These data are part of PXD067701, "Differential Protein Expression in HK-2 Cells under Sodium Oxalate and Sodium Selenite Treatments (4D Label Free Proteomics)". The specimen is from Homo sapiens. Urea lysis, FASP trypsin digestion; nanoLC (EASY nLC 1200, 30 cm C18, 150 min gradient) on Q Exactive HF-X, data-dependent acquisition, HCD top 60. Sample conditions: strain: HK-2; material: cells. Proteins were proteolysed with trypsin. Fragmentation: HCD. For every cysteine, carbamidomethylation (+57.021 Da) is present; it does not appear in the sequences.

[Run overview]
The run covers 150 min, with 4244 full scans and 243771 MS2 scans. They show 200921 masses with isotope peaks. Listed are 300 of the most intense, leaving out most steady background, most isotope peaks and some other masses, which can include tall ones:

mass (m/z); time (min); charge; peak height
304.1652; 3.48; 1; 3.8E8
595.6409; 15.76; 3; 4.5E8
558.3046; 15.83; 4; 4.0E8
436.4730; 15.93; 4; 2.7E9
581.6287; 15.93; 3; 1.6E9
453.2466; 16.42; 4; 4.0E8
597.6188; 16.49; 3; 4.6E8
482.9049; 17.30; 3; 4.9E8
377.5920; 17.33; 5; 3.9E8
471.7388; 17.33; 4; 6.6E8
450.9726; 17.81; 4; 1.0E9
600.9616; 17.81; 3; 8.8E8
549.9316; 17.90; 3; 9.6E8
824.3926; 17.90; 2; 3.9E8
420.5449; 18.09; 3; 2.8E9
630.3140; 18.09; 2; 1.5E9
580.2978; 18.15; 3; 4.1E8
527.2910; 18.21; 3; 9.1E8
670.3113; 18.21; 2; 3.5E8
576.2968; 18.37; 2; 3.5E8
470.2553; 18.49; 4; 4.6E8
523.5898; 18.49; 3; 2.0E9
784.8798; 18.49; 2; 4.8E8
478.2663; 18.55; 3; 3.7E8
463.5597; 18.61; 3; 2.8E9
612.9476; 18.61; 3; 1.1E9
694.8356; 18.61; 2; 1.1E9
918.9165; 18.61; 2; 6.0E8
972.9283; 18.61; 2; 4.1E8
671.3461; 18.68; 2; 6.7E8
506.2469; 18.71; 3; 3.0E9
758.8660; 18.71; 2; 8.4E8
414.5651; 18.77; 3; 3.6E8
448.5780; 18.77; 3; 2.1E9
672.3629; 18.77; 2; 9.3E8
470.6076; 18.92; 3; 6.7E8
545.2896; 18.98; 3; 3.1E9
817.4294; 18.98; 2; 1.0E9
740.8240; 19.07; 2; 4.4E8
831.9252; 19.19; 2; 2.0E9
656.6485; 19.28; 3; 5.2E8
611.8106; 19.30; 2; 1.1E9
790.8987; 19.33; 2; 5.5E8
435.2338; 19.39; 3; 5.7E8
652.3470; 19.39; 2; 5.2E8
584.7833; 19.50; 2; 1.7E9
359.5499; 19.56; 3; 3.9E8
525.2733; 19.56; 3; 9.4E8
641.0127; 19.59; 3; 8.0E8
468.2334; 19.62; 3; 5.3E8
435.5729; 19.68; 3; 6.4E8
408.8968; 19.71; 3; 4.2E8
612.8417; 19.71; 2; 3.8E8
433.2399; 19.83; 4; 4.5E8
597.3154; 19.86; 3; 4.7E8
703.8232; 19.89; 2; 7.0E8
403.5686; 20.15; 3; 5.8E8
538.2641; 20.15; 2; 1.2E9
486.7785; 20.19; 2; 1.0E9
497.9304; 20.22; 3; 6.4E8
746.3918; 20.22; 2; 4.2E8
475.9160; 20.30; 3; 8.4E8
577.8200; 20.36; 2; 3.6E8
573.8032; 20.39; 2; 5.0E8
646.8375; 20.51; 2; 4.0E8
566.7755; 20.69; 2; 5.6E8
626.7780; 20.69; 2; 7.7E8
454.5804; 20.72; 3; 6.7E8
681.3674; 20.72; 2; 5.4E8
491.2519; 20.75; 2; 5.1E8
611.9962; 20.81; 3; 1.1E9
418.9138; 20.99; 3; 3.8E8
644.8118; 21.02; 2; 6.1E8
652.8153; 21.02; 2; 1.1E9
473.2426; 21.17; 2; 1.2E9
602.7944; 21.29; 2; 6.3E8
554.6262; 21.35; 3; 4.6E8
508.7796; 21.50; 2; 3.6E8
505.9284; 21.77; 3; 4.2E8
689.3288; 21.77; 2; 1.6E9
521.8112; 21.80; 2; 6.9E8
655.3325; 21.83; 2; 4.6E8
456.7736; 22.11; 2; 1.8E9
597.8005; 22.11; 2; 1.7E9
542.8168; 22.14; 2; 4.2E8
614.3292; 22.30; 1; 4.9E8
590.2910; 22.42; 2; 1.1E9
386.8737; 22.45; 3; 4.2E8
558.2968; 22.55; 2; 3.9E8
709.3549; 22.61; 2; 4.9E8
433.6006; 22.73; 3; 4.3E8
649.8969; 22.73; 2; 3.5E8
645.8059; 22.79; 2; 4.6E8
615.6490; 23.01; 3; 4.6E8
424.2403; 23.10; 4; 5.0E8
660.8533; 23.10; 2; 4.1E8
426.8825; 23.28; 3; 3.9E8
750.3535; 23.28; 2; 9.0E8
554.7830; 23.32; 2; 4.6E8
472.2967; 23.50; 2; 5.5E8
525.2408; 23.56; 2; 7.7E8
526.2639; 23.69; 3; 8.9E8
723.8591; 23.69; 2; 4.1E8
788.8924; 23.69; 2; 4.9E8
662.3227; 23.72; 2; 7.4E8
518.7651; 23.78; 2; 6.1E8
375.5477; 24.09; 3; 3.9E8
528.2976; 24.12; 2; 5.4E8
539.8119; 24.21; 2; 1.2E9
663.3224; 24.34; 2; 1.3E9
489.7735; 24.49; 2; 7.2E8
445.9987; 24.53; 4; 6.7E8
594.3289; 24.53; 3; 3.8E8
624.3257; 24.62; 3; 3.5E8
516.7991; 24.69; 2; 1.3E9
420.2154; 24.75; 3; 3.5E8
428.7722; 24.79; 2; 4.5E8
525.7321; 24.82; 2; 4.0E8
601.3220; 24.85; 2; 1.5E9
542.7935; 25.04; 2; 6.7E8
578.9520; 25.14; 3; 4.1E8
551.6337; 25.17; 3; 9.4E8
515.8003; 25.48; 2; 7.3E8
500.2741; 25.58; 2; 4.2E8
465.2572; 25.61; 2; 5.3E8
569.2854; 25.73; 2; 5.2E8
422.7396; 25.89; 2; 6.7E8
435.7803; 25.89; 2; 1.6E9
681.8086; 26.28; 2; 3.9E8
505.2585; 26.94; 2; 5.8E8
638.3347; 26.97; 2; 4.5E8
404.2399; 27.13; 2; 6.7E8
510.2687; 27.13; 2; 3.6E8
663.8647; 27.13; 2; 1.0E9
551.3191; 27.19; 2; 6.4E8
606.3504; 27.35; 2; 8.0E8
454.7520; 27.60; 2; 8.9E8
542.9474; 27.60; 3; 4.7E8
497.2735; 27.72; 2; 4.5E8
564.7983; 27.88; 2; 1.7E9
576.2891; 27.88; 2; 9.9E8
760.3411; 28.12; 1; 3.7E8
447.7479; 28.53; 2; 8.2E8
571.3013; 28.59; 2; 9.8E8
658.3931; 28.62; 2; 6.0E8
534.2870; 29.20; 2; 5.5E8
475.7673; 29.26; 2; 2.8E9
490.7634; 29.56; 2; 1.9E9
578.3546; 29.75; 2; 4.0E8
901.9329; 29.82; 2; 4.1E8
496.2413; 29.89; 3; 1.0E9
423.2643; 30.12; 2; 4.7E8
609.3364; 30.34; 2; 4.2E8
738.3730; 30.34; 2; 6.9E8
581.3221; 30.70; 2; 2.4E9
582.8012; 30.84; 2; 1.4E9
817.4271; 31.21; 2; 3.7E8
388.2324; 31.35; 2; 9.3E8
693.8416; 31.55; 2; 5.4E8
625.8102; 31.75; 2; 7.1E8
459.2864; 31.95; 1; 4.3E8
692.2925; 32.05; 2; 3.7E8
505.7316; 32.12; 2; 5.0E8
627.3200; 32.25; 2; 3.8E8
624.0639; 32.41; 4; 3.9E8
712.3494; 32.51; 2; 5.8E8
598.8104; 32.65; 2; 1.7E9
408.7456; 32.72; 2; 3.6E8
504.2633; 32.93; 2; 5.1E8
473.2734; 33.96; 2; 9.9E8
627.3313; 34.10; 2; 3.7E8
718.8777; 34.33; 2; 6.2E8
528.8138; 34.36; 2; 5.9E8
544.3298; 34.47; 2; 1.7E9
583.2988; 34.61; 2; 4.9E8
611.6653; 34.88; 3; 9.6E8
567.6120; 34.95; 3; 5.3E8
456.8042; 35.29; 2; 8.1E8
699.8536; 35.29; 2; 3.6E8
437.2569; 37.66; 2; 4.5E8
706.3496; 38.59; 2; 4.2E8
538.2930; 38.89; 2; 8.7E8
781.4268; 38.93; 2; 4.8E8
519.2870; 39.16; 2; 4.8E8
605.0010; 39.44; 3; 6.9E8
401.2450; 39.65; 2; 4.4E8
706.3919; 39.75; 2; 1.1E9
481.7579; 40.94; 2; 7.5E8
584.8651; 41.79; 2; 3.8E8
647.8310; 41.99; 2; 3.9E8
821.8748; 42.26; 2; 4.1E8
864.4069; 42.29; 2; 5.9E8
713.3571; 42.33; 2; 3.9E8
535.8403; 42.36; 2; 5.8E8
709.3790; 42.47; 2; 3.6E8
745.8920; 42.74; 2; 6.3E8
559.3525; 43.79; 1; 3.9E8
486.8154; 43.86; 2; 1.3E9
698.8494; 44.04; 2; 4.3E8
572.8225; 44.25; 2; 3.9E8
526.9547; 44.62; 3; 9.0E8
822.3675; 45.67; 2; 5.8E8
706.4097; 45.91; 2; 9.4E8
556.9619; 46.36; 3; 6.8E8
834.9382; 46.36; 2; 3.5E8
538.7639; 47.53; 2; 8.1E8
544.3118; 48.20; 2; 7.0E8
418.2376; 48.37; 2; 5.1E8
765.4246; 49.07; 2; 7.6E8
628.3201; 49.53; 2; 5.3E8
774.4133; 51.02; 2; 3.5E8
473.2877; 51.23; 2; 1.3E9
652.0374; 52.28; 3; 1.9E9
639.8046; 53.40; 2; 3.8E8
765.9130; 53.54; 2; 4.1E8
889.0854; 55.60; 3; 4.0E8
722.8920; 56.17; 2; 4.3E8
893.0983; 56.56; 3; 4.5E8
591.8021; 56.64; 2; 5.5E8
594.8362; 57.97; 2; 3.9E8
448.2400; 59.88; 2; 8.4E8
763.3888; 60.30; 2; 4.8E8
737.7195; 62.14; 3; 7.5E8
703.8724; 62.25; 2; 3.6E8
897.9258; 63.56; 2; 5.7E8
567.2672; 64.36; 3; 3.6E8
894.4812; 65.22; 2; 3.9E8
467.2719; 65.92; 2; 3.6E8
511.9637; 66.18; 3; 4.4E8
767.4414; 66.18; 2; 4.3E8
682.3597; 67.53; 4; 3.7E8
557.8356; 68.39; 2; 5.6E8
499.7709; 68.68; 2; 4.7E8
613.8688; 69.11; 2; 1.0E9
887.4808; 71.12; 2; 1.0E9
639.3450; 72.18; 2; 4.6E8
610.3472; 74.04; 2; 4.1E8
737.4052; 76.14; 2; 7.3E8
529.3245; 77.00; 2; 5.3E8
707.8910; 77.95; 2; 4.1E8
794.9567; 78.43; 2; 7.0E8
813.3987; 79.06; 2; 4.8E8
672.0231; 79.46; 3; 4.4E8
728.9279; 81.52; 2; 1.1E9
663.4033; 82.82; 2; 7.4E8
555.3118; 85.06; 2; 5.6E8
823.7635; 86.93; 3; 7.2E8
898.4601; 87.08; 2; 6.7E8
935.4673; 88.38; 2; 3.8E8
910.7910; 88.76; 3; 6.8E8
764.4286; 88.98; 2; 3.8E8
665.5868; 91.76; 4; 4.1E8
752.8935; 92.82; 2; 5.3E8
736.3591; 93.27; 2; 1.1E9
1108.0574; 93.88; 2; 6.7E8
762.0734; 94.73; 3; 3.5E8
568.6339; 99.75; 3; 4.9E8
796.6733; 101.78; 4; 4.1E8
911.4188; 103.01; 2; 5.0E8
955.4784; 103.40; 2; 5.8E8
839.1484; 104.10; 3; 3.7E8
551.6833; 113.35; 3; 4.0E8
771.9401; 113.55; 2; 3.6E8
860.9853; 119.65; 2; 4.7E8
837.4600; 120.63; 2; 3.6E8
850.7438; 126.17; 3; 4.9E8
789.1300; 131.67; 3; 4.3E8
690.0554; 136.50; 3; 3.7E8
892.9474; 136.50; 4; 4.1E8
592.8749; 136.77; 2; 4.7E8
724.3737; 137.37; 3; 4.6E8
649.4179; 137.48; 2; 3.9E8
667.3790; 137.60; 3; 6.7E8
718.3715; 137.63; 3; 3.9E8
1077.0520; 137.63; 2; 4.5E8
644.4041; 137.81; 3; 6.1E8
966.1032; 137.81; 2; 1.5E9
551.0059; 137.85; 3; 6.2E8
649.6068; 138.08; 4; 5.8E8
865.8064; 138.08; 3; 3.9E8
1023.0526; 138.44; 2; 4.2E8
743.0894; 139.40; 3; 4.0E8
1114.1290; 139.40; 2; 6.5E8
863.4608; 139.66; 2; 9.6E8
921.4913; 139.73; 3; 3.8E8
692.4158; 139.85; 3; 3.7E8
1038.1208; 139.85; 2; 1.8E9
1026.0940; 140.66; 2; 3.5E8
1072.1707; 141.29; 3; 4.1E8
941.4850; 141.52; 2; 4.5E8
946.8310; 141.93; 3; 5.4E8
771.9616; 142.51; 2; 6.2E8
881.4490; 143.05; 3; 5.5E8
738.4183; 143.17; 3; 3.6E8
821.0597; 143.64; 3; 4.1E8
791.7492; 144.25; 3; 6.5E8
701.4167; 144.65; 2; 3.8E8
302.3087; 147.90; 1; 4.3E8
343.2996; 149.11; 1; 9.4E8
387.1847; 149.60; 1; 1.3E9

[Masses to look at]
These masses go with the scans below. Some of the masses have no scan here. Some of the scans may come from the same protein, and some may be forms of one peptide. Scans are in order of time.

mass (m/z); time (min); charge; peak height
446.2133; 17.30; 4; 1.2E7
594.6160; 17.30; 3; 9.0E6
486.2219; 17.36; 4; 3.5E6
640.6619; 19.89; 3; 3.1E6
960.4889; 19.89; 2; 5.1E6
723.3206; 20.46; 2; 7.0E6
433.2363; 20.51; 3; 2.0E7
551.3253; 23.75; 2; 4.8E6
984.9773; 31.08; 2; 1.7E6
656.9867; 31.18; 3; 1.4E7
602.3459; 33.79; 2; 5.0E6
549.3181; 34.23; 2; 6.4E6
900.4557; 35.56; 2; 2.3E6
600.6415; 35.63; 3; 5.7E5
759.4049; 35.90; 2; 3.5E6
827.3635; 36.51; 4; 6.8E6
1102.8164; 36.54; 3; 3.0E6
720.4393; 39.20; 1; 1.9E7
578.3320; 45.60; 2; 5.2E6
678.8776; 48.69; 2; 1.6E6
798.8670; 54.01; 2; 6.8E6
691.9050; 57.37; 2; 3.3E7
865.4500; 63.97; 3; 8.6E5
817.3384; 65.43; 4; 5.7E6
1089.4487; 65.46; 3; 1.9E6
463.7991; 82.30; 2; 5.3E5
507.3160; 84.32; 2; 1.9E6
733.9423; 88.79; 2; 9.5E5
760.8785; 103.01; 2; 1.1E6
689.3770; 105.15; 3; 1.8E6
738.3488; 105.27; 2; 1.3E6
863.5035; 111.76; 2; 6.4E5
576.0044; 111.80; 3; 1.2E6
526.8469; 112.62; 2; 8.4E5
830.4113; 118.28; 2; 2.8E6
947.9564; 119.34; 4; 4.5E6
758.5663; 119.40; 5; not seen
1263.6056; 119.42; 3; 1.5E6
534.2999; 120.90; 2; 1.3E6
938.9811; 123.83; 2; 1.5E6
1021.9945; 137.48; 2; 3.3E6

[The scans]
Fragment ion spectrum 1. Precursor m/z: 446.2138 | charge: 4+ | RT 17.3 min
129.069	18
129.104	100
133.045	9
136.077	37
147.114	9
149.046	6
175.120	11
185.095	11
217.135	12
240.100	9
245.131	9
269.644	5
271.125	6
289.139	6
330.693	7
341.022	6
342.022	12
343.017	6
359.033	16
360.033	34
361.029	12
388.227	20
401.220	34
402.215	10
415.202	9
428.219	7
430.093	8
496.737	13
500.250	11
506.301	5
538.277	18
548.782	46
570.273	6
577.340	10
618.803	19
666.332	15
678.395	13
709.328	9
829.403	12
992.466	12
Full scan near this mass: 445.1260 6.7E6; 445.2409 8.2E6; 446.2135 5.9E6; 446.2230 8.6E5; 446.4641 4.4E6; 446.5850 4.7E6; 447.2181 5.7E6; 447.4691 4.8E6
Annotation: 175.120 = y1 | 401.220 = y3 | 538.277 = y4 | 269.644 = y4^2+ | 666.332 = y5 | 829.403 = y6 | 415.202 = y6^2+ | 992.466 = y7 | 496.737 = y7^2+ | 570.273 = y8^2+ | 618.803 = y9^2+ | 240.100 = b2-H2O | 133.045 = immonium C(cam) | 136.077 = immonium Y
First choice: EQCKPFYYQHPER (prob. 99%)
Source protein: Laminin subunit beta-1 (LAMB1, P07942)

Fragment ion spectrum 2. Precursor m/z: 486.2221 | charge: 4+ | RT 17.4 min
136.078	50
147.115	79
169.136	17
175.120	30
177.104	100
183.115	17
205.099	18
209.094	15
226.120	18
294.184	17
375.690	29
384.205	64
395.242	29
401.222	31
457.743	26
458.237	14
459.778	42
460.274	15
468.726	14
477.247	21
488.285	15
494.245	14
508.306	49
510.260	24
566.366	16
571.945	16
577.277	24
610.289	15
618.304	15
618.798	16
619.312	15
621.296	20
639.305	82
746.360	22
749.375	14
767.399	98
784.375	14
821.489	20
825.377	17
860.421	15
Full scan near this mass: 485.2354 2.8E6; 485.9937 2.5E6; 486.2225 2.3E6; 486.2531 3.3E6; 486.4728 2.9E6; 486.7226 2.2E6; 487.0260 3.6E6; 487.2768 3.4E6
Annotation: -
First choice: no reliable match

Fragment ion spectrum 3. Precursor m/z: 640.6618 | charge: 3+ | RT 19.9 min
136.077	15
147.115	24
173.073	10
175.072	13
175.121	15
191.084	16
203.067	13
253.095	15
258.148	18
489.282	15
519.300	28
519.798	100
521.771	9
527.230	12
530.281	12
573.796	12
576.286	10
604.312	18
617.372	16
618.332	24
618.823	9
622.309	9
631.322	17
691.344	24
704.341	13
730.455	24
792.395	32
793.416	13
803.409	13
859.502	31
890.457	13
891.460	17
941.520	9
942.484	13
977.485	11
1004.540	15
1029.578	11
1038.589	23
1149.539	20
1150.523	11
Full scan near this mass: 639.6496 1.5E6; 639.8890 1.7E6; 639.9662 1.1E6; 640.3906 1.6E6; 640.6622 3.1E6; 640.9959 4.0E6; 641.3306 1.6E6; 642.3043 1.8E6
Annotation: 175.121 = y1 | 489.282 = y5 | 604.312 = y6 | 691.344 = y7 | 792.395 = y8 | 891.460 = y9 | 258.148 = b3
First choice: SAVVAAGGGSSGQVTSN[Deamidated]GSIGR (prob. 90%)
Source protein: Putative lipid scramblase CLPTM1 (CLPTM1, O96005)

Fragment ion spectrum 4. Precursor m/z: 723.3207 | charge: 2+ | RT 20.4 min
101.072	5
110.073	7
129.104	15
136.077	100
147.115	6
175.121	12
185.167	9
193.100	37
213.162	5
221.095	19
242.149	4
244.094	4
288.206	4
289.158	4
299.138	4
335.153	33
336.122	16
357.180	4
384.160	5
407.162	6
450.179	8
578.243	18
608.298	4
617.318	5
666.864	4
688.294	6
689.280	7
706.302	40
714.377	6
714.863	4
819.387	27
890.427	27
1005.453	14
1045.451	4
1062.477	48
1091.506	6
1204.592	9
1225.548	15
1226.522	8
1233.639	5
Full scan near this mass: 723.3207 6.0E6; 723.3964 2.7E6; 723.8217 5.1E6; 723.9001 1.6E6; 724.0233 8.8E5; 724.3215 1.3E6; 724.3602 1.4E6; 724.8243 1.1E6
Annotation: 175.121 = y1 | 335.153 = y2 | 450.179 = y3 | 578.243 = y4 | 706.302 = y5 | 819.387 = y6 | 890.427 = y7 | 1005.453 = y8 | 1062.477 = y9 | 1225.548 = y10 | 221.095 = b2 | 384.160 = b3 | 688.294 = y5-H2O | 689.280 = y5-NH3 | 1045.451 = y9-NH3 | 193.100 = a2 | 244.094 = internal-QD | 336.122 = internal-YGD | 357.180 = internal-GDAL | 407.162 = internal-YGDA | 101.072 = immonium Q | 136.077 = immonium Y
First choice: GYYGDALQQDCR (prob. 99%)
Source protein: Laminin subunit beta-1 (LAMB1, P07942)

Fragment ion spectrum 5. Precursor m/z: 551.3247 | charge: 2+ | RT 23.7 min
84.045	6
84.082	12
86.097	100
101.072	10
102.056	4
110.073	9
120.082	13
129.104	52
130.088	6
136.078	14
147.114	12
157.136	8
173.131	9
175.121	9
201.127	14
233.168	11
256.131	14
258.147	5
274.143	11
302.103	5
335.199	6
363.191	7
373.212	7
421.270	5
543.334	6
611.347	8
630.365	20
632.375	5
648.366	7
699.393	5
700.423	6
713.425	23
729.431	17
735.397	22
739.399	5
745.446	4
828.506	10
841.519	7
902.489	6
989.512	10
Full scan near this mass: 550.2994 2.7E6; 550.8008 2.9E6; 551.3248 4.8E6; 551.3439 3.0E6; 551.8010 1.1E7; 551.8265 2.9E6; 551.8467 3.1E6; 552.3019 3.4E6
Annotation: 175.121 = y1 | 543.334 = y5 | 630.365 = y6 | 729.431 = y7 | 828.506 = y8 | 274.143 = b3 | 373.212 = b4 | 256.131 = b3-H2O | 86.097 = immonium L/I
First choice: SSVVVSGTPIR (prob. 99%)
Source protein: Fumarylacetoacetase (FAH, P16930)

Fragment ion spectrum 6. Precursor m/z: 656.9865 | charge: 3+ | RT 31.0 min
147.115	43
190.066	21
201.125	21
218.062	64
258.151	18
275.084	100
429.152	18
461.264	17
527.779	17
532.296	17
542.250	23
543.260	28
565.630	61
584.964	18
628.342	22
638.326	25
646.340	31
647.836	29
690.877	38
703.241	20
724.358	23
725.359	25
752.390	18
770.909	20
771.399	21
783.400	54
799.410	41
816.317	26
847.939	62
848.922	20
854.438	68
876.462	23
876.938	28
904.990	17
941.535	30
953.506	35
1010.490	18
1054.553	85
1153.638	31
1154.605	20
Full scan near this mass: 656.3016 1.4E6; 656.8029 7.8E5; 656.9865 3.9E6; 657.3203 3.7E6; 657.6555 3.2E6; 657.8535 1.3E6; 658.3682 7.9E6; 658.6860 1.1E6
Annotation: 147.115 = y1 | 461.264 = y3 | 532.296 = y4 | 646.340 = y5 | 783.400 = y6 | 854.438 = y7 | 953.506 = y8 | 1054.553 = y9 | 527.779 = y9^2+ | 1153.638 = y10 | 690.877 = y13^2+ | 770.909 = y14^2+ | 799.410 = y15^2+ | 847.939 = y16^2+ | 565.630 = y16^3+ | 218.062 = b2 | 275.084 = b3 | 703.241 = b8 | 816.317 = b9 | 258.151 = y2-NH3 | 190.066 = a2 | 201.125 = internal-VT | 542.250 = internal-PGCGGL
First choice: CGGPGCGGLVTVAHNAWQK (prob. 99%)
Source protein: Laminin subunit beta-1 (LAMB1, P07942)

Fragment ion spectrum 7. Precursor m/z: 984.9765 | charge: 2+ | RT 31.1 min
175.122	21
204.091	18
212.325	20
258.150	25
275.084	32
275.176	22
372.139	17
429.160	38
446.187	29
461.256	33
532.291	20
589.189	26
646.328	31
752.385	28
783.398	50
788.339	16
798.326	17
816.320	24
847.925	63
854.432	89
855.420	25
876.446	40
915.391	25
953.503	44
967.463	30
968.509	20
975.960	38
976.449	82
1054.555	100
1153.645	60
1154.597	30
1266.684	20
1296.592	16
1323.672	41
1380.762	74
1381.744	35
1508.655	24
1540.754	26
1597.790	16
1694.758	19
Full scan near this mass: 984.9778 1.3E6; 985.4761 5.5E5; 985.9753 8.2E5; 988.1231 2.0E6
Same neutral mass as scan 6, at another charge and at about the same time. Shared peaks include that scan's y3, y4, y5, y6, y7, y8, y9 and y16^2+.
Annotation: 275.176 = y2 | 461.256 = y3 | 532.291 = y4 | 646.328 = y5 | 783.398 = y6 | 854.432 = y7 | 953.503 = y8 | 1054.555 = y9 | 1266.684 = y11 | 1380.762 = y13 | 1540.754 = y14 | 1597.790 = y15 | 847.925 = y16^2+ | 876.446 = y17^2+ | 275.084 = b3 | 372.139 = b4 | 429.160 = b5 | 589.189 = b6 | 816.320 = b9 | 915.391 = b10 | 1508.655 = b16 | 1694.758 = b17 | 258.150 = y2-NH3 | 975.960 = prec-H2O^2+ | 976.449 = prec-NH3^2+
First choice: CGGPGCGGLVTVAHNAWQK (prob. 99%)
Source protein: Laminin subunit beta-1 (LAMB1, P07942)

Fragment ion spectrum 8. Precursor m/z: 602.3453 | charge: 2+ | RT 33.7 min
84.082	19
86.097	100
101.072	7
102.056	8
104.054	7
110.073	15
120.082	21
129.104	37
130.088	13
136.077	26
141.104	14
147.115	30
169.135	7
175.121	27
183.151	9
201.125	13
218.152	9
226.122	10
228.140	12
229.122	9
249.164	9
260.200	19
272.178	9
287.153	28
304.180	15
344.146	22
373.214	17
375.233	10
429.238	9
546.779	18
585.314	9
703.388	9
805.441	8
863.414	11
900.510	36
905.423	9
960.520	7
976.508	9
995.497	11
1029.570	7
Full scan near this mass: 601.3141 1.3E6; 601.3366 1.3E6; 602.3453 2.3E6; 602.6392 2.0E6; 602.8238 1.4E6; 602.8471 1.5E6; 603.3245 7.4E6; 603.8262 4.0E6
Annotation: 175.121 = y1 | 304.180 = b2 | 900.510 = b8 | 1029.570 = b9 | 287.153 = b2-NH3 | 86.097 = immonium L/I | 102.056 = immonium E | 104.054 = immonium M | 120.082 = immonium F
First choice: FRPAAMLIER (prob. 35%)
Source protein: Laminin subunit beta-1 (LAMB1, P07942), if the peptide is right

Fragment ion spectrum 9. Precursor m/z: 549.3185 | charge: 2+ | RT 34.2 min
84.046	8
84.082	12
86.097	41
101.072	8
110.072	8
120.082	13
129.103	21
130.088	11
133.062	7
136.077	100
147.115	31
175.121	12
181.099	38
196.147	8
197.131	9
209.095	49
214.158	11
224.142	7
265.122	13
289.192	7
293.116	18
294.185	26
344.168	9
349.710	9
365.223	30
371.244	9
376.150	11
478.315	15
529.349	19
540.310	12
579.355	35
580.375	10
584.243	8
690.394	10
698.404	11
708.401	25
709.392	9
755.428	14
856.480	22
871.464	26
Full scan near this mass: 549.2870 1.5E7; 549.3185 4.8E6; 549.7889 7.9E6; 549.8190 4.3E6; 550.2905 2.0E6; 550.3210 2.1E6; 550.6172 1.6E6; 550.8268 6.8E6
Annotation: 175.121 = y1 | 371.244 = y3 | 698.404 = y6 | 349.710 = y6^2+ | 755.428 = y7 | 856.480 = y8 | 224.142 = b2-H2O | 101.072 = a1 | 214.158 = a2 | 540.310 = prec-H2O^2+ | 84.046 = immonium Q-NH3 | 86.097 = immonium L/I
First choice: QLTGPVMPVR (prob. 85%)
Source protein: Large ribosomal subunit protein eL13 (RPL13, P26373)

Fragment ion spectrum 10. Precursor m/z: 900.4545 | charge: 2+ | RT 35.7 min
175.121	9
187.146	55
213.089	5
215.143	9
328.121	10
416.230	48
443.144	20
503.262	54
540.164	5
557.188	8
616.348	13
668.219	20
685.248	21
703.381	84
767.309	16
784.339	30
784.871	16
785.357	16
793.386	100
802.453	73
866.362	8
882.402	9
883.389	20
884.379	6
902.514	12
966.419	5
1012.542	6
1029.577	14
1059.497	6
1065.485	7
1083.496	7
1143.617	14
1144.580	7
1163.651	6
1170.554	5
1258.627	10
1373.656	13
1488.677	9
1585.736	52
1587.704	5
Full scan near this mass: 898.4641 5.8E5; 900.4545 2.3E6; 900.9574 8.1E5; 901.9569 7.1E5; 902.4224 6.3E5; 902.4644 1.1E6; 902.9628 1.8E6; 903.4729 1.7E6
Annotation: 175.121 = y1 | 416.230 = y4 | 503.262 = y5 | 616.348 = y6 | 703.381 = y7 | 802.453 = y8 | 1029.577 = y10 | 1143.617 = y11 | 1258.627 = y12 | 1373.656 = y13 | 1585.736 = y15 | 793.386 = y15^2+ | 215.143 = b2 | 1012.542 = y10-NH3 | 784.871 = y15-NH3^2+ | 187.146 = a2 | 213.089 = internal-PD | 443.144 = internal-PDDD | 557.188 = internal-PDDDN | 685.248 = internal-PDDDNQ
First choice: TIPDDDNQVVSLSPGSR (prob. 99%)
Source protein: Laminin subunit beta-1 (LAMB1, P07942)

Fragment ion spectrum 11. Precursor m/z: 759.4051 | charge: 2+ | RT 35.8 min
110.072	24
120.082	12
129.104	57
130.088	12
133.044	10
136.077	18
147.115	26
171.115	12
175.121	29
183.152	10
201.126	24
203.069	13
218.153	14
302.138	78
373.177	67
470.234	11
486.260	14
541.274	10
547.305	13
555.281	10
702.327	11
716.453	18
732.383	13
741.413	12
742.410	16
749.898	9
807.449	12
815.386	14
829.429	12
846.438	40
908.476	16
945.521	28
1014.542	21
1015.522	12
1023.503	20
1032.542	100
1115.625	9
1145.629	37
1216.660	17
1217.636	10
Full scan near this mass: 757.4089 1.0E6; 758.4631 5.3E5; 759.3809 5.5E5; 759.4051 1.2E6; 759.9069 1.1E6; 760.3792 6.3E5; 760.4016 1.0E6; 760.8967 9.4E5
Annotation: -
First choice: unknown

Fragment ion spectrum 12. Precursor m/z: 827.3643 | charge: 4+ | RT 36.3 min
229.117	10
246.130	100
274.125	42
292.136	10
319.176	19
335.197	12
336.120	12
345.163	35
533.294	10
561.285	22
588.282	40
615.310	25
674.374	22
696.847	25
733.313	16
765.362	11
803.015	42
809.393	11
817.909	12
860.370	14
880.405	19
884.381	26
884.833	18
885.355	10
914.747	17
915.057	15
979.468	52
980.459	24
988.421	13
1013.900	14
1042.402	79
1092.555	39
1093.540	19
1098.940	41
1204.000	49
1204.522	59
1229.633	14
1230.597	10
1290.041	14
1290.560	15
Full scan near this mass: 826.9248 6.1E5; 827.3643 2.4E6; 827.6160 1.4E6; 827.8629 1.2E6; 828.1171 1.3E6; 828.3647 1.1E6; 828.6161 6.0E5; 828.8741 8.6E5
Annotation: 319.176 = y3 | 588.282 = y6 | 1013.900 = y18^2+ | 1042.402 = y19^2+ | 1098.940 = y20^2+ | 1204.000 = y22^2+ | 803.015 = y22^3+ | 1290.041 = y24^2+ | 860.370 = y24^3+ | 274.125 = b2 | 345.163 = b3 | 988.421 = b18-NH3^2+ | 246.130 = a2 | 336.120 = internal-YGD
First choice: CLAGYYGDPIIGSGDHCRPCPCPDGPDSGR (prob. 90%)
Source protein: Laminin subunit beta-1 (LAMB1, P07942)

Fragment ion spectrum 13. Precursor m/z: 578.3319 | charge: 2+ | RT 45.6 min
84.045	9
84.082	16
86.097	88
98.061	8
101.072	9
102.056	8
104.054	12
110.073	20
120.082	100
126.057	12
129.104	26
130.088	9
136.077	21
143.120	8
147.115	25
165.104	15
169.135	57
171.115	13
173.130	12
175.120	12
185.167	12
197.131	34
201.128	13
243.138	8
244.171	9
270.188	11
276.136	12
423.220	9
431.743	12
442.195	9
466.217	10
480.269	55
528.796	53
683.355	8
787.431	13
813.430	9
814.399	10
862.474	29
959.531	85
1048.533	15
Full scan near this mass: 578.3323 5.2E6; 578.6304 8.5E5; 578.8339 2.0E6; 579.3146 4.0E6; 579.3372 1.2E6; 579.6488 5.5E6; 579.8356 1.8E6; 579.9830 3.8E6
Annotation: 147.115 = y1 | 862.474 = y7 | 431.743 = y7^2+ | 959.531 = y8 | 480.269 = y8^2+ | 528.796 = y9^2+ | 197.131 = b2 | 129.104 = y1-H2O | 130.088 = y1-NH3 | 169.135 = a2 | 84.045 = immonium Q-NH3 | 84.082 = immonium K-NH3 | 86.097 = immonium L/I | 101.072 = immonium Q | 136.077 = immonium Y
First choice: VPPPLDQYVK (prob. 80%)
Source protein: Putative lipid scramblase CLPTM1 (CLPTM1, O96005), if the peptide is right

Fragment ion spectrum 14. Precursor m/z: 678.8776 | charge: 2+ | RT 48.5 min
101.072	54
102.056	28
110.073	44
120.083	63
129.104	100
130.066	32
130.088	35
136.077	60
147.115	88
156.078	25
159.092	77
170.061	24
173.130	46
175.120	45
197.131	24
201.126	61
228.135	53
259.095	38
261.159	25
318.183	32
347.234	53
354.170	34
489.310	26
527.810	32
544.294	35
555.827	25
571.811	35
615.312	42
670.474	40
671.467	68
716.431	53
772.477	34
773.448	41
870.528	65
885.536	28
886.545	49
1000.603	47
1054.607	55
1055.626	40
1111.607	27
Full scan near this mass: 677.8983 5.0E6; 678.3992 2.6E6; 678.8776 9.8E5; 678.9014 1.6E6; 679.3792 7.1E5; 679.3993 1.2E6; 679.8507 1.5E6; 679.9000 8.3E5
Annotation: 147.115 = y1 | 261.159 = y2 | 318.183 = y3 | 870.528 = y8 | 1055.626 = y10 | 129.104 = y1-H2O | 130.088 = y1-NH3 | 101.072 = immonium Q | 159.092 = immonium W
First choice: WDNAQVILVGNK (prob. 45%); WDNAQVLLVGNK (prob. 25%)
Source protein: Ras-related protein Rab-3D (RAB3D, O95716) (or a close relative), if the peptide is right

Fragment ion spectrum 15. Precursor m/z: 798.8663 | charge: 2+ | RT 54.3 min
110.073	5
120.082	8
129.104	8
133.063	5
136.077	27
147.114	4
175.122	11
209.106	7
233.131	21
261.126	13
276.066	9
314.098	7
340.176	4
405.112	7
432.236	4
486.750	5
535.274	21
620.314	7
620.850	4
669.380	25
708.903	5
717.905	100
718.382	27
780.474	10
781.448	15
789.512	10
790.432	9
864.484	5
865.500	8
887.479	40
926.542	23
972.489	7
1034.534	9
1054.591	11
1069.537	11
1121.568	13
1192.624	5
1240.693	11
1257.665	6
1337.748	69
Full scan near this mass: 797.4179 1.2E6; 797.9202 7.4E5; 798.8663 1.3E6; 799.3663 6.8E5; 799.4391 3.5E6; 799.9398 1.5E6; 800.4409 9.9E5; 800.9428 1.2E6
Annotation: 147.114 = y1 | 432.236 = y4 | 620.314 = y6 | 790.432 = y8 | 887.479 = y9 | 1034.534 = y10 | 1121.568 = y11 | 1192.624 = y12 | 276.066 = b2 | 405.112 = b3 | 129.104 = y1-H2O | 261.126 = y2-NH3 | 120.082 = immonium F
First choice: DCEASFPGISTGPMK (prob. 99%)
Source protein: Laminin subunit beta-1 (LAMB1, P07942)

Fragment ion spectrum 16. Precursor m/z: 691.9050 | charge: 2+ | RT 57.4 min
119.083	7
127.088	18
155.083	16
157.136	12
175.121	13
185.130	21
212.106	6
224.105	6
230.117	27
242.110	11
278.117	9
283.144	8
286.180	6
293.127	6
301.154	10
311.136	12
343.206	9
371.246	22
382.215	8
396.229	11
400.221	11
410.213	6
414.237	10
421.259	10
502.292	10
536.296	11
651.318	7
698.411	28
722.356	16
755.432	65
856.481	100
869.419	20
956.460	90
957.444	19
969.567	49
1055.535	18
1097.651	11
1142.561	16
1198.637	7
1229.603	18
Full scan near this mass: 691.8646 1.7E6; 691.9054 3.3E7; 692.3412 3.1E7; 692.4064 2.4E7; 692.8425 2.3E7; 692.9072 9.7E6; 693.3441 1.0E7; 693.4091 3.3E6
Compared with scan 9, this peptide measures about 285.17 Da heavier. Shared peaks include scan 9's y1, y3, y6, y7 and y8.
Annotation: 175.121 = y1 | 371.246 = y3 | 502.292 = y4 | 698.411 = y6 | 755.432 = y7 | 856.481 = y8 | 969.567 = y9 | 185.130 = b2 | 286.180 = b3 | 414.237 = b4 | 396.229 = b4-H2O | 157.136 = a2 | 127.088 = internal-GP-CO | 155.083 = internal-GP | 212.106 = internal-TQ-H2O | 230.117 = internal-TQ | 283.144 = internal-ATQ-H2O | 301.154 = internal-ATQ | 400.221 = internal-QLTG
First choice: LATQLTGPVMPVR (prob. 99%)
Source protein: Large ribosomal subunit protein eL13 (RPL13, P26373)

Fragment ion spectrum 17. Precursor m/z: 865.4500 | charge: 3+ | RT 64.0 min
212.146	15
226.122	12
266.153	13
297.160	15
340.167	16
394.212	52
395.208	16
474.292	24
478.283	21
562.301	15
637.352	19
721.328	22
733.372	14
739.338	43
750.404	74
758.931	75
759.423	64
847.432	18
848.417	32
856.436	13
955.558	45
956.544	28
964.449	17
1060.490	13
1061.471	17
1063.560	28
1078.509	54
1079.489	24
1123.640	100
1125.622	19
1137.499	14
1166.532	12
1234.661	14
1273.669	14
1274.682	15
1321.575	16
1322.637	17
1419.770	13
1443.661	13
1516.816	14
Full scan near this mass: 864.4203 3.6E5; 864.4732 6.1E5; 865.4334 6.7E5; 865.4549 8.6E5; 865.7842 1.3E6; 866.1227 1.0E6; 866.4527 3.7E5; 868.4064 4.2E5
Annotation: 955.558 = y8 | 478.283 = y8^2+ | 1123.640 = y10 | 1419.770 = y13 | 1516.816 = y14 | 758.931 = y14^2+ | 739.338 = b7 | 964.449 = b9 | 1078.509 = b10 | 1234.661 = y11-NH3 | 750.404 = y14-NH3^2+ | 721.328 = b7-H2O | 1060.490 = b10-H2O | 1061.471 = b10-NH3 | 266.153 = internal-PPA | 297.160 = internal-PAQ | 340.167 = internal-PQN | 394.212 = internal-PPAQ
First choice: DPPAETQPQNPPAQPAPNAWQVIK (prob. 60%)
Source protein: Putative lipid scramblase CLPTM1 (CLPTM1, O96005), if the peptide is right

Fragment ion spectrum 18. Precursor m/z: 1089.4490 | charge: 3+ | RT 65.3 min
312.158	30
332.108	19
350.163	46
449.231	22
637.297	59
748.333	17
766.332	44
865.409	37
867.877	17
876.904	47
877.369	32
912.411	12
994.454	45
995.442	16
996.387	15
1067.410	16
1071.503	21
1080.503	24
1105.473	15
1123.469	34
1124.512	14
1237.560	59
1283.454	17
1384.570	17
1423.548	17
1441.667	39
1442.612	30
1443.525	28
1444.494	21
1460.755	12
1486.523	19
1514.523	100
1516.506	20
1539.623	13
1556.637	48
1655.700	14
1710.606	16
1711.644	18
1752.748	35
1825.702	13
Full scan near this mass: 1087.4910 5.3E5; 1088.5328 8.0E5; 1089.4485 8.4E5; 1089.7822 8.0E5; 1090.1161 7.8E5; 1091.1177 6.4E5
Annotation: 350.163 = y3 | 449.231 = y4 | 637.297 = y6 | 766.332 = y7 | 865.409 = y8 | 994.454 = y9 | 1123.469 = y10 | 1384.570 = y12 | 1556.637 = y14 | 1655.700 = y15 | 1752.748 = y16 | 912.411 = y17^2+ | 332.108 = b3 | 1283.454 = b11 | 1514.523 = b13 | 1825.702 = b16 | 748.333 = y7-H2O | 1105.473 = y10-H2O | 1539.623 = y14-NH3 | 867.877 = y16-H2O^2+ | 312.158 = internal-PVD
First choice: GNCFCYGHASECAPVDGFNEEVEGMVHGH (prob. 99%)
Source protein: Laminin subunit beta-1 (LAMB1, P07942)

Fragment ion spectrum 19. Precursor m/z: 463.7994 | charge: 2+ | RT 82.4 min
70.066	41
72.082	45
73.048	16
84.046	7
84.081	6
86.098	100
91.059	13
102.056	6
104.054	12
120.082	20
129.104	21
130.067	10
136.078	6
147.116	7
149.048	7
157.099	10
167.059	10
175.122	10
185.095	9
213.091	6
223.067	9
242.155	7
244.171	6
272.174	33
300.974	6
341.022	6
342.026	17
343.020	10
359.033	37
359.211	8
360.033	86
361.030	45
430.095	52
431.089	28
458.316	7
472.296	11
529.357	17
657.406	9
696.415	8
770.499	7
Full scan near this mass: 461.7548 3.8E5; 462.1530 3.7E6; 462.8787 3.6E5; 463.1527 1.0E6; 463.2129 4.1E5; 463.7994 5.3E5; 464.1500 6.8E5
Annotation: 458.316 = y4 | 657.406 = y6 | 770.499 = y7 | 157.099 = b2 | 129.104 = a2 | 72.082 = immonium V | 84.046 = immonium Q-NH3 | 86.098 = immonium L/I
First choice: GVLQALLGR (prob. 30%)
Source protein: Mitochondrial Rho GTPase 1 (RHOT1, Q8IXI2), if the peptide is right

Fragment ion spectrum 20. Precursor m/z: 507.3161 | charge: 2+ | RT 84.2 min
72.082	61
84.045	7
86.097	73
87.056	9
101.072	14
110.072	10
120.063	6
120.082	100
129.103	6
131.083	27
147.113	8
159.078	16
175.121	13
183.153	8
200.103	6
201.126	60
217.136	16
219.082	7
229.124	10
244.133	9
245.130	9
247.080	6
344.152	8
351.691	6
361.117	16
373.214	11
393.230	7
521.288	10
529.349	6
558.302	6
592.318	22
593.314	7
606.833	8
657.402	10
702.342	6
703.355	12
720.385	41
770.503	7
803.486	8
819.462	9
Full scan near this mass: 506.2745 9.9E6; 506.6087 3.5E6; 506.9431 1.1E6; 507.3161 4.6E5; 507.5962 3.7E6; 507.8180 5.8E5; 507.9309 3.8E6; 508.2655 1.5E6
Annotation: 175.121 = y1 | 529.349 = y5 | 657.402 = y6 | 770.503 = y7 | 244.133 = b3 | 72.082 = immonium V | 84.045 = immonium Q-NH3 | 86.097 = immonium L/I | 101.072 = immonium Q
First choice: SGVLQALLGR (prob. 90%)
Source protein: Mitochondrial Rho GTPase 1 (RHOT1, Q8IXI2)

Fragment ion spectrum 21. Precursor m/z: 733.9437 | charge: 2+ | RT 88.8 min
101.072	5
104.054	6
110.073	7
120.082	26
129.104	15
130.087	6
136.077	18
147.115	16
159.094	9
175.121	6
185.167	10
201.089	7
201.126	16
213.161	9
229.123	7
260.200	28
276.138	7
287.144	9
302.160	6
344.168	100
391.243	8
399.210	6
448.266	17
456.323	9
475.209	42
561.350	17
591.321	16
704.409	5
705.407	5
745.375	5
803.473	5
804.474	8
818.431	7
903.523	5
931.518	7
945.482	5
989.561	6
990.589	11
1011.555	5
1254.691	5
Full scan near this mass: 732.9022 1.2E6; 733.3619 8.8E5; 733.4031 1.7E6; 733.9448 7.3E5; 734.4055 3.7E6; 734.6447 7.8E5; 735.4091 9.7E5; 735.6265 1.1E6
Annotation: 147.115 = y1 | 260.200 = y2 | 456.323 = y4 | 213.161 = b2 | 1011.555 = b9 | 129.104 = y1-H2O | 130.087 = y1-NH3 | 185.167 = a2 | 101.072 = immonium Q | 104.054 = immonium M | 110.073 = immonium H | 120.082 = immonium F
First choice: LVAAMQHFLPVLK (prob. 70%)
Source protein: Importin-7 (IPO7, O95373), if the peptide is right

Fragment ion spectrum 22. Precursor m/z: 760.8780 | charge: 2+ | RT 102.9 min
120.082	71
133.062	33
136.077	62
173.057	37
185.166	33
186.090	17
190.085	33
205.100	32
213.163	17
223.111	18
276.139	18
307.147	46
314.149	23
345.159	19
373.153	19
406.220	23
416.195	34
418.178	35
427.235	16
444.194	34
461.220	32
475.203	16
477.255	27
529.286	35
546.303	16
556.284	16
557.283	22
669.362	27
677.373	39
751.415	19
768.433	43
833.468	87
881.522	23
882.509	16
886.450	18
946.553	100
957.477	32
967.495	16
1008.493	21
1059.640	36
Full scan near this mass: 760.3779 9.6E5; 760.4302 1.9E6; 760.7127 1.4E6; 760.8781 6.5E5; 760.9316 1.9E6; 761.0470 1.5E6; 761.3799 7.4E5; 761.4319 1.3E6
Annotation: 957.477 = y9 | 120.082 = immonium F
First choice: STFDIASDAFATFK (prob. 55%)
Source protein: Calcium-binding protein 39 (CAB39, Q9Y376) (or a close relative), if the peptide is right

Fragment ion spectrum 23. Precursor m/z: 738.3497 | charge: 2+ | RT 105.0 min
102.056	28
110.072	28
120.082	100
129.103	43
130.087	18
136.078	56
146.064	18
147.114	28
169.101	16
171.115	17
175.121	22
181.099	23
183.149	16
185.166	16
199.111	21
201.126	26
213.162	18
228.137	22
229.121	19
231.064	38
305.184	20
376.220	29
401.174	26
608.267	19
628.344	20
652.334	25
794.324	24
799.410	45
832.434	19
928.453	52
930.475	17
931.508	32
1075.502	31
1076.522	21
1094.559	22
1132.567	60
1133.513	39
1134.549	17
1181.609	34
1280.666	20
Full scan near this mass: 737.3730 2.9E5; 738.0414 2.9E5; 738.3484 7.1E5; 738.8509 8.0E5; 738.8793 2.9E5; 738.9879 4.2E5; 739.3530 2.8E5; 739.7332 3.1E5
Annotation: 147.114 = y1 | 305.184 = y3 | 376.220 = y4 | 652.334 = y6 | 799.410 = y7 | 928.453 = y8 | 1075.502 = y9 | 231.064 = b2 | 401.174 = b4 | 129.103 = y1-H2O | 130.087 = y1-NH3 | 201.126 = y2-NH3 | 102.056 = immonium E | 120.082 = immonium F
First choice: DDLGFEFFEASAK (prob. 99%)
Source protein: Ras-related protein Rab-3D (RAB3D, O95716)

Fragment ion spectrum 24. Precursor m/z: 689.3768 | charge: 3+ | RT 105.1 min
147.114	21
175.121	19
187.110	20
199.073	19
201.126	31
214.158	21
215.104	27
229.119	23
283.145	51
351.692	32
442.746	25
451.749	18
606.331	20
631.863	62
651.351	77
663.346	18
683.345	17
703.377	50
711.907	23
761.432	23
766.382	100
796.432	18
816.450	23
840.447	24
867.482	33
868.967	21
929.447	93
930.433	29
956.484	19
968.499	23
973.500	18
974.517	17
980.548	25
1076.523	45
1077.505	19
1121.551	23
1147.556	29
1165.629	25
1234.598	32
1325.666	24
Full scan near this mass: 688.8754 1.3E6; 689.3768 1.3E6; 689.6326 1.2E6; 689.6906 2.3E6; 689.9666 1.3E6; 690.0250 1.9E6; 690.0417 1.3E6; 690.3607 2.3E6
Annotation: 175.121 = y1 | 703.377 = y7 | 840.447 = y8 | 968.499 = y9 | 711.907 = y13^2+ | 761.432 = y14^2+ | 868.967 = y16^2+ | 816.450 = y15-H2O^2+ | 199.073 = b2-H2O
First choice: ESLSQVEVILQHSAADIAR (prob. 90%)
Source protein: Laminin subunit beta-1 (LAMB1, P07942)

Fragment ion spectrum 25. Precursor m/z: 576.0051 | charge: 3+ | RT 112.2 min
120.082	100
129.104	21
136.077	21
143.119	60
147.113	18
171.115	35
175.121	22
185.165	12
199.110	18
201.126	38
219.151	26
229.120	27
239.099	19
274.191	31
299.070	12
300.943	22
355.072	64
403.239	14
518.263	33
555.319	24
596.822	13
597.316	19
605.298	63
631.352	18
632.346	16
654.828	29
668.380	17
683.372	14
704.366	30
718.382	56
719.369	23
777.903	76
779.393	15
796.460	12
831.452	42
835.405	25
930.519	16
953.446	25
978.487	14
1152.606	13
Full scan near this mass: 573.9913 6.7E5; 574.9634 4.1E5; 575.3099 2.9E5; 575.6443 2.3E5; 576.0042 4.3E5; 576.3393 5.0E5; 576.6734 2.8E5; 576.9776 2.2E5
Annotation: 147.113 = y1 | 518.263 = y4 | 605.298 = y5 | 718.382 = y6 | 831.452 = y7 | 930.519 = y8 | 229.120 = b2 | 555.319 = b6 | 796.460 = b8 | 129.104 = y1-H2O | 201.126 = a2
First choice: VEAAIALQVLISNQEK (prob. 99%)
Source protein: Importin-7 (IPO7, O95373)

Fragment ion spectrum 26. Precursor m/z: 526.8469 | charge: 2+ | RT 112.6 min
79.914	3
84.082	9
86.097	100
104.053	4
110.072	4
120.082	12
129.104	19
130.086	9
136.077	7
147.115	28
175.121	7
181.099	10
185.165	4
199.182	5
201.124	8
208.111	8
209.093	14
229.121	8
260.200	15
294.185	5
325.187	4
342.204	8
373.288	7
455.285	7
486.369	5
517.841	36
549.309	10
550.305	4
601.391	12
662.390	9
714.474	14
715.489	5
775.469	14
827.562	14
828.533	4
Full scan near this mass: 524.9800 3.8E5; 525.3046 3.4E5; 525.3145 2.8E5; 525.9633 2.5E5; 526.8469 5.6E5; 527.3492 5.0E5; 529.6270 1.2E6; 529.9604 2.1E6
Annotation: 147.115 = y1 | 260.200 = y2 | 373.288 = y3 | 486.369 = y4 | 601.391 = y5 | 714.474 = y6 | 827.562 = y7 | 129.104 = y1-H2O | 130.086 = y1-NH3 | 208.111 = b2-H2O | 209.093 = b2-NH3 | 549.309 = b5-H2O | 662.390 = b6-H2O | 775.469 = b7-H2O | 517.841 = prec-H2O^2+ | 201.124 = internal-LD-CO | 229.121 = internal-LD | 342.204 = internal-ILD | 84.082 = immonium K-NH3 | 86.097 = immonium L/I
First choice: QPILDILLK (prob. 99%)
Source protein: Calcium-binding protein 39 (CAB39, Q9Y376)

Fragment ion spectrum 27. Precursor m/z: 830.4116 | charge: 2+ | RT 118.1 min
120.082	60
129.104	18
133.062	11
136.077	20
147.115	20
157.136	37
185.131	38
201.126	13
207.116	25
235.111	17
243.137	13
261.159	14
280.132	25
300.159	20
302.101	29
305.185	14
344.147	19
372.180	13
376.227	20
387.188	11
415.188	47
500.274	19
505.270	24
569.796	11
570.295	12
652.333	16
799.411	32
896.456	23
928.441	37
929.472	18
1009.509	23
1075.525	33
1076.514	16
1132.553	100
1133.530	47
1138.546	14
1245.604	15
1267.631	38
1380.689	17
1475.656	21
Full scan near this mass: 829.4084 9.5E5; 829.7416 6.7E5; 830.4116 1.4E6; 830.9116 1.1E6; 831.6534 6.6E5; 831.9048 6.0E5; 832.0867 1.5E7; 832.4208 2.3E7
Compared with scan 23, this peptide measures about 184.12 Da heavier. Recurring here: scan 23's y1, y3, y4, y6, y7, y8 and y9. Shifted by that mass: that scan's b2 to 415.188 (b4 here).
Annotation: 147.115 = y1 | 305.185 = y3 | 376.227 = y4 | 505.270 = y5 | 652.333 = y6 | 799.411 = y7 | 928.441 = y8 | 1075.525 = y9 | 1132.553 = y10 | 185.131 = b2 | 300.159 = b3 | 415.188 = b4 | 129.104 = y1-H2O | 201.126 = y2-NH3 | 157.136 = a2 | 302.101 = internal-ADD | 344.147 = internal-DDL | 120.082 = immonium F
First choice: LADDLGFEFFEASAK (prob. 99%)
Source protein: Ras-related protein Rab-3D (RAB3D, O95716)

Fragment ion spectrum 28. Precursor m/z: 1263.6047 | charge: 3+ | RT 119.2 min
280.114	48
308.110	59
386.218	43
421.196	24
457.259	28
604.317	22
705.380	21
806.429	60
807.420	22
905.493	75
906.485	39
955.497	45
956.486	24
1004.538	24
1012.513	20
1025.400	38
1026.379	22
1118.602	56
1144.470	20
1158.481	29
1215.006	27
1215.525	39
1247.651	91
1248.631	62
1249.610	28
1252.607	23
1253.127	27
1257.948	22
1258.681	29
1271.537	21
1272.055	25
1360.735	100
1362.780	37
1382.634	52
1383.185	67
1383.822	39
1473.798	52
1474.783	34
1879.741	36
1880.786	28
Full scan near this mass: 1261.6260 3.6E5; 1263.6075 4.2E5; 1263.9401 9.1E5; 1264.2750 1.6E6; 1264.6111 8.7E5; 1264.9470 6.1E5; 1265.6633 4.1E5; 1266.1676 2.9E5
Annotation: 386.218 = y3 | 457.259 = y4 | 604.317 = y5 | 705.380 = y6 | 806.429 = y7 | 905.493 = y8 | 1004.538 = y9 | 1118.602 = y10 | 1247.651 = y11 | 1360.735 = y12 | 1473.798 = y13 | 955.497 = y17^2+ | 1012.513 = y18^2+ | 1252.607 = y22^2+ | 308.110 = b2 | 421.196 = b3 | 1025.400 = b8 | 1879.741 = b15 | 1158.481 = b19^2+ | 1215.006 = b20^2+ | 1271.537 = b21^2+ | 280.114 = a2
First choice: CFICNSQDPYHETLNPDSHLIENVVTTFAPNR (prob. 99%)
Source protein: Laminin subunit beta-1 (LAMB1, P07942)

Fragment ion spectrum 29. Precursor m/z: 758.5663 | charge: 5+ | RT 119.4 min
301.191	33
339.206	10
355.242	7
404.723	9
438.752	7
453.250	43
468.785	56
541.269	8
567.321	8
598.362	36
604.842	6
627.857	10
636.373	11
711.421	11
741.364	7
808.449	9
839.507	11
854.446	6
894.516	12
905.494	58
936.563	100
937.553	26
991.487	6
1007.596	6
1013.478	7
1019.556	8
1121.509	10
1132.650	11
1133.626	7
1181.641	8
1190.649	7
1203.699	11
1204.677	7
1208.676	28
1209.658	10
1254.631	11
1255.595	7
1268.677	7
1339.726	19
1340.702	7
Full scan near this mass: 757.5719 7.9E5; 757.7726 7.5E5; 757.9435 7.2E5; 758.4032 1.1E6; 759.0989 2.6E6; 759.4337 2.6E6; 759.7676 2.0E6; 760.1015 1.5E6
Annotation: 905.494 = y8 | 453.250 = y8^2+
First choice: CFICNSQDPYHETLNPDSHLIENVVTTFAPNR (prob. 60%)
Source protein: Laminin subunit beta-1 (LAMB1, P07942), if the peptide is right

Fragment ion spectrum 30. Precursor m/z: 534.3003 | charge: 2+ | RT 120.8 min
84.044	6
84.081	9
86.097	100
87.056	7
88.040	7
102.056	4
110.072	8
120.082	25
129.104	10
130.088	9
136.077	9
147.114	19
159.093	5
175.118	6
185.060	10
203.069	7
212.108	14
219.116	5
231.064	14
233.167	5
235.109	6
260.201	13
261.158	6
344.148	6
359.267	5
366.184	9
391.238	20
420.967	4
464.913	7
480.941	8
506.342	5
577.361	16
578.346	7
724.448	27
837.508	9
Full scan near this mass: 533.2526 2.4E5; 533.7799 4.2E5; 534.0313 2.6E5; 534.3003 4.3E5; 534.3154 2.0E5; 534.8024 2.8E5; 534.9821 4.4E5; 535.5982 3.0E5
Annotation: 147.114 = y1 | 260.201 = y2 | 359.267 = y3 | 506.342 = y4 | 724.448 = y6 | 231.064 = b2 | 344.148 = b3 | 129.104 = y1-H2O | 130.088 = y1-NH3 | 88.040 = a1 | 203.069 = a2 | 219.116 = internal-FA | 366.184 = internal-FAF | 84.081 = immonium K-NH3 | 86.097 = immonium L/I | 120.082 = immonium F
First choice: DDLFAFVIK (prob. 99%)
Source protein: Putative lipid scramblase CLPTM1 (CLPTM1, O96005)

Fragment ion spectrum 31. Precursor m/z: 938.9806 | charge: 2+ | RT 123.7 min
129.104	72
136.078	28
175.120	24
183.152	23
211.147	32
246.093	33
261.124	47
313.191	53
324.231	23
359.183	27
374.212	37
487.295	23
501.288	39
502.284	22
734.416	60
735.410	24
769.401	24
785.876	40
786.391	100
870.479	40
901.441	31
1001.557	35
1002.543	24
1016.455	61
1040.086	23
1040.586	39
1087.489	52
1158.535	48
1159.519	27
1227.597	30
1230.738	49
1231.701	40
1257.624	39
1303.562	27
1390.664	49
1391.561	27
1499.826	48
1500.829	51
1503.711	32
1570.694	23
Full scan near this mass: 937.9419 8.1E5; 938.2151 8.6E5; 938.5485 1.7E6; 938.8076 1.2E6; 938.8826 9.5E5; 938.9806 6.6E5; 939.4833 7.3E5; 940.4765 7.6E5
Annotation: 1227.597 = y9 | 1390.664 = y10 | 1503.711 = y11 | 261.124 = b2 | 374.212 = b3 | 487.295 = b4 | 129.104 = y1-H2O | 136.078 = immonium Y
First choice: YPIIYFNDYWNLQK (prob. 75%)
Source protein: Putative lipid scramblase CLPTM1 (CLPTM1, O96005), if the peptide is right

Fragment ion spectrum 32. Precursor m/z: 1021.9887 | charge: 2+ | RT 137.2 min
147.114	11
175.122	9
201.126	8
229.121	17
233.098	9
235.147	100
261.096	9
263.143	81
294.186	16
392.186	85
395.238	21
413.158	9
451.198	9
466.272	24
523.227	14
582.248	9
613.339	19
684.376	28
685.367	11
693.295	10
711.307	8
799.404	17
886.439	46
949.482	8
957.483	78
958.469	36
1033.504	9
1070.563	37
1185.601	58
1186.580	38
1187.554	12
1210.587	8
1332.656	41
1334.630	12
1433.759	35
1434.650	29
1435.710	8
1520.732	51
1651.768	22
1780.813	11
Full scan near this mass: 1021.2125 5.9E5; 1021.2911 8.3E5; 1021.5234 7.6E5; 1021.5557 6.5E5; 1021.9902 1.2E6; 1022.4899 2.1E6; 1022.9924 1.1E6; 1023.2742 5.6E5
Annotation: 147.114 = y1 | 294.186 = y2 | 395.238 = y3 | 466.272 = y4 | 613.339 = y5 | 684.376 = y6 | 799.404 = y7 | 886.439 = y8 | 957.483 = y9 | 1070.563 = y10 | 1185.601 = y11 | 1332.656 = y12 | 1520.732 = y14 | 1651.768 = y15 | 1780.813 = y16 | 263.143 = b2 | 392.186 = b3 | 523.227 = b4 | 711.307 = b6 | 693.295 = b6-H2O | 235.147 = a2 | 201.126 = internal-VE-CO | 229.121 = internal-VE
First choice: YVEMSTFDIASDAFATFK (prob. 99%)
Source protein: Calcium-binding protein 39 (CAB39, Q9Y376)

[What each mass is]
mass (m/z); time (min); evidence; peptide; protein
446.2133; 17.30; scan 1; EQCKPFYYQHPER; LAMB1
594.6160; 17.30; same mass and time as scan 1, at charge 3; EQCKPFYYQHPER; LAMB1
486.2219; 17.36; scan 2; not assigned; -
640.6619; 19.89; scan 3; SAVVAAGGGSSGQVTSN[Deamidated]GSIGR; CLPTM1
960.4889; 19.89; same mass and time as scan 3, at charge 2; SAVVAAGGGSSGQVTSN[Deamidated]GSIGR; CLPTM1
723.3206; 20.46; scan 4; GYYGDALQQDCR; LAMB1
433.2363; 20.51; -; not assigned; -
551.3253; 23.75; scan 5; SSVVVSGTPIR; FAH
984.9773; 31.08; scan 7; CGGPGCGGLVTVAHNAWQK; LAMB1
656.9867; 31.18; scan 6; CGGPGCGGLVTVAHNAWQK; LAMB1
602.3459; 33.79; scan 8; FRPAAMLIER (only a guess); LAMB1, if the peptide is right
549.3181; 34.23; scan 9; QLTGPVMPVR; RPL13
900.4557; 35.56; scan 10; TIPDDDNQVVSLSPGSR; LAMB1
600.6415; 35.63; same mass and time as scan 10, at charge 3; TIPDDDNQVVSLSPGSR; LAMB1
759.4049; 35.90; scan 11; not assigned; -
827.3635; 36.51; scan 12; CLAGYYGDPIIGSGDHCRPCPCPDGPDSGR; LAMB1
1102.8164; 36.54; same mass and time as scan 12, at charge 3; CLAGYYGDPIIGSGDHCRPCPCPDGPDSGR; LAMB1
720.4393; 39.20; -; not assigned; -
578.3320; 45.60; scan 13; VPPPLDQYVK (uncertain); CLPTM1, if the peptide is right
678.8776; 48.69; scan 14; WDNAQVILVGNK (only a guess); RAB3D (or a close relative), if the peptide is right
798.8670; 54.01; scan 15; DCEASFPGISTGPMK; LAMB1
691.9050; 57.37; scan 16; LATQLTGPVMPVR; RPL13
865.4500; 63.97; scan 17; DPPAETQPQNPPAQPAPNAWQVIK (uncertain); CLPTM1, if the peptide is right
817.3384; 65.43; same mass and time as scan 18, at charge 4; GNCFCYGHASECAPVDGFNEEVEGMVHGH; LAMB1
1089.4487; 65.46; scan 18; GNCFCYGHASECAPVDGFNEEVEGMVHGH; LAMB1
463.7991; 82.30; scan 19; GVLQALLGR (only a guess); RHOT1, if the peptide is right
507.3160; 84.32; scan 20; SGVLQALLGR; RHOT1
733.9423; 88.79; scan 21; LVAAMQHFLPVLK (uncertain); IPO7, if the peptide is right
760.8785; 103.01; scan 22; STFDIASDAFATFK (uncertain); CAB39 (or a close relative), if the peptide is right
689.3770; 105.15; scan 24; ESLSQVEVILQHSAADIAR; LAMB1
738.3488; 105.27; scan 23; DDLGFEFFEASAK; RAB3D
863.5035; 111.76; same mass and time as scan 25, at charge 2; VEAAIALQVLISNQEK; IPO7
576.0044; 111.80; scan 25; VEAAIALQVLISNQEK; IPO7
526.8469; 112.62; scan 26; QPILDILLK; CAB39
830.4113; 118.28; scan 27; LADDLGFEFFEASAK; RAB3D
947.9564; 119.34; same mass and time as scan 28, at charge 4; CFICNSQDPYHETLNPDSHLIENVVTTFAPNR; LAMB1
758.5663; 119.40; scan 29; CFICNSQDPYHETLNPDSHLIENVVTTFAPNR (uncertain); LAMB1, if the peptide is right
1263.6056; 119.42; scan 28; CFICNSQDPYHETLNPDSHLIENVVTTFAPNR; LAMB1
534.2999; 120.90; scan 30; DDLFAFVIK; CLPTM1
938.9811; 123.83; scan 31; YPIIYFNDYWNLQK (uncertain); CLPTM1, if the peptide is right
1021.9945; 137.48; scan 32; YVEMSTFDIASDAFATFK; CAB39

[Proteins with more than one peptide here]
- Scans 1, 4, 6, 7, 10, 12, 15, 18, 24 and 28: 9 peptides of Laminin subunit beta-1 (LAMB1, P07942). These scans cover residues 76-107, 169-183, 269-297, 375-387, 646-662, 898-927, 1015-1026, 1425-1443 and 1552-1570 of its 1786 residues. Scans 8 and 29 may belong here too.
- Scans 3 and 30: 2 peptides of Putative lipid scramblase CLPTM1 (CLPTM1, O96005). These scans cover residues 12-33 and 554-562 of its 669 residues. Scans 13, 17 and 31 may belong here too.
- Scans 9 and 16: 2 peptides of Large ribosomal subunit protein eL13 (RPL13, P26373). These scans cover residues 146-158 of its 211 residues.
- Scans 23 and 27: 2 peptides of Ras-related protein Rab-3D (RAB3D, O95716). These scans cover residues 153-167 of its 219 residues. Scan 14 may belong here too.
- Scans 26 and 32: 2 peptides of Calcium-binding protein 39 (CAB39, Q9Y376). These scans cover residues 172-189 and 289-297 of its 341 residues. Scan 22 may belong here too.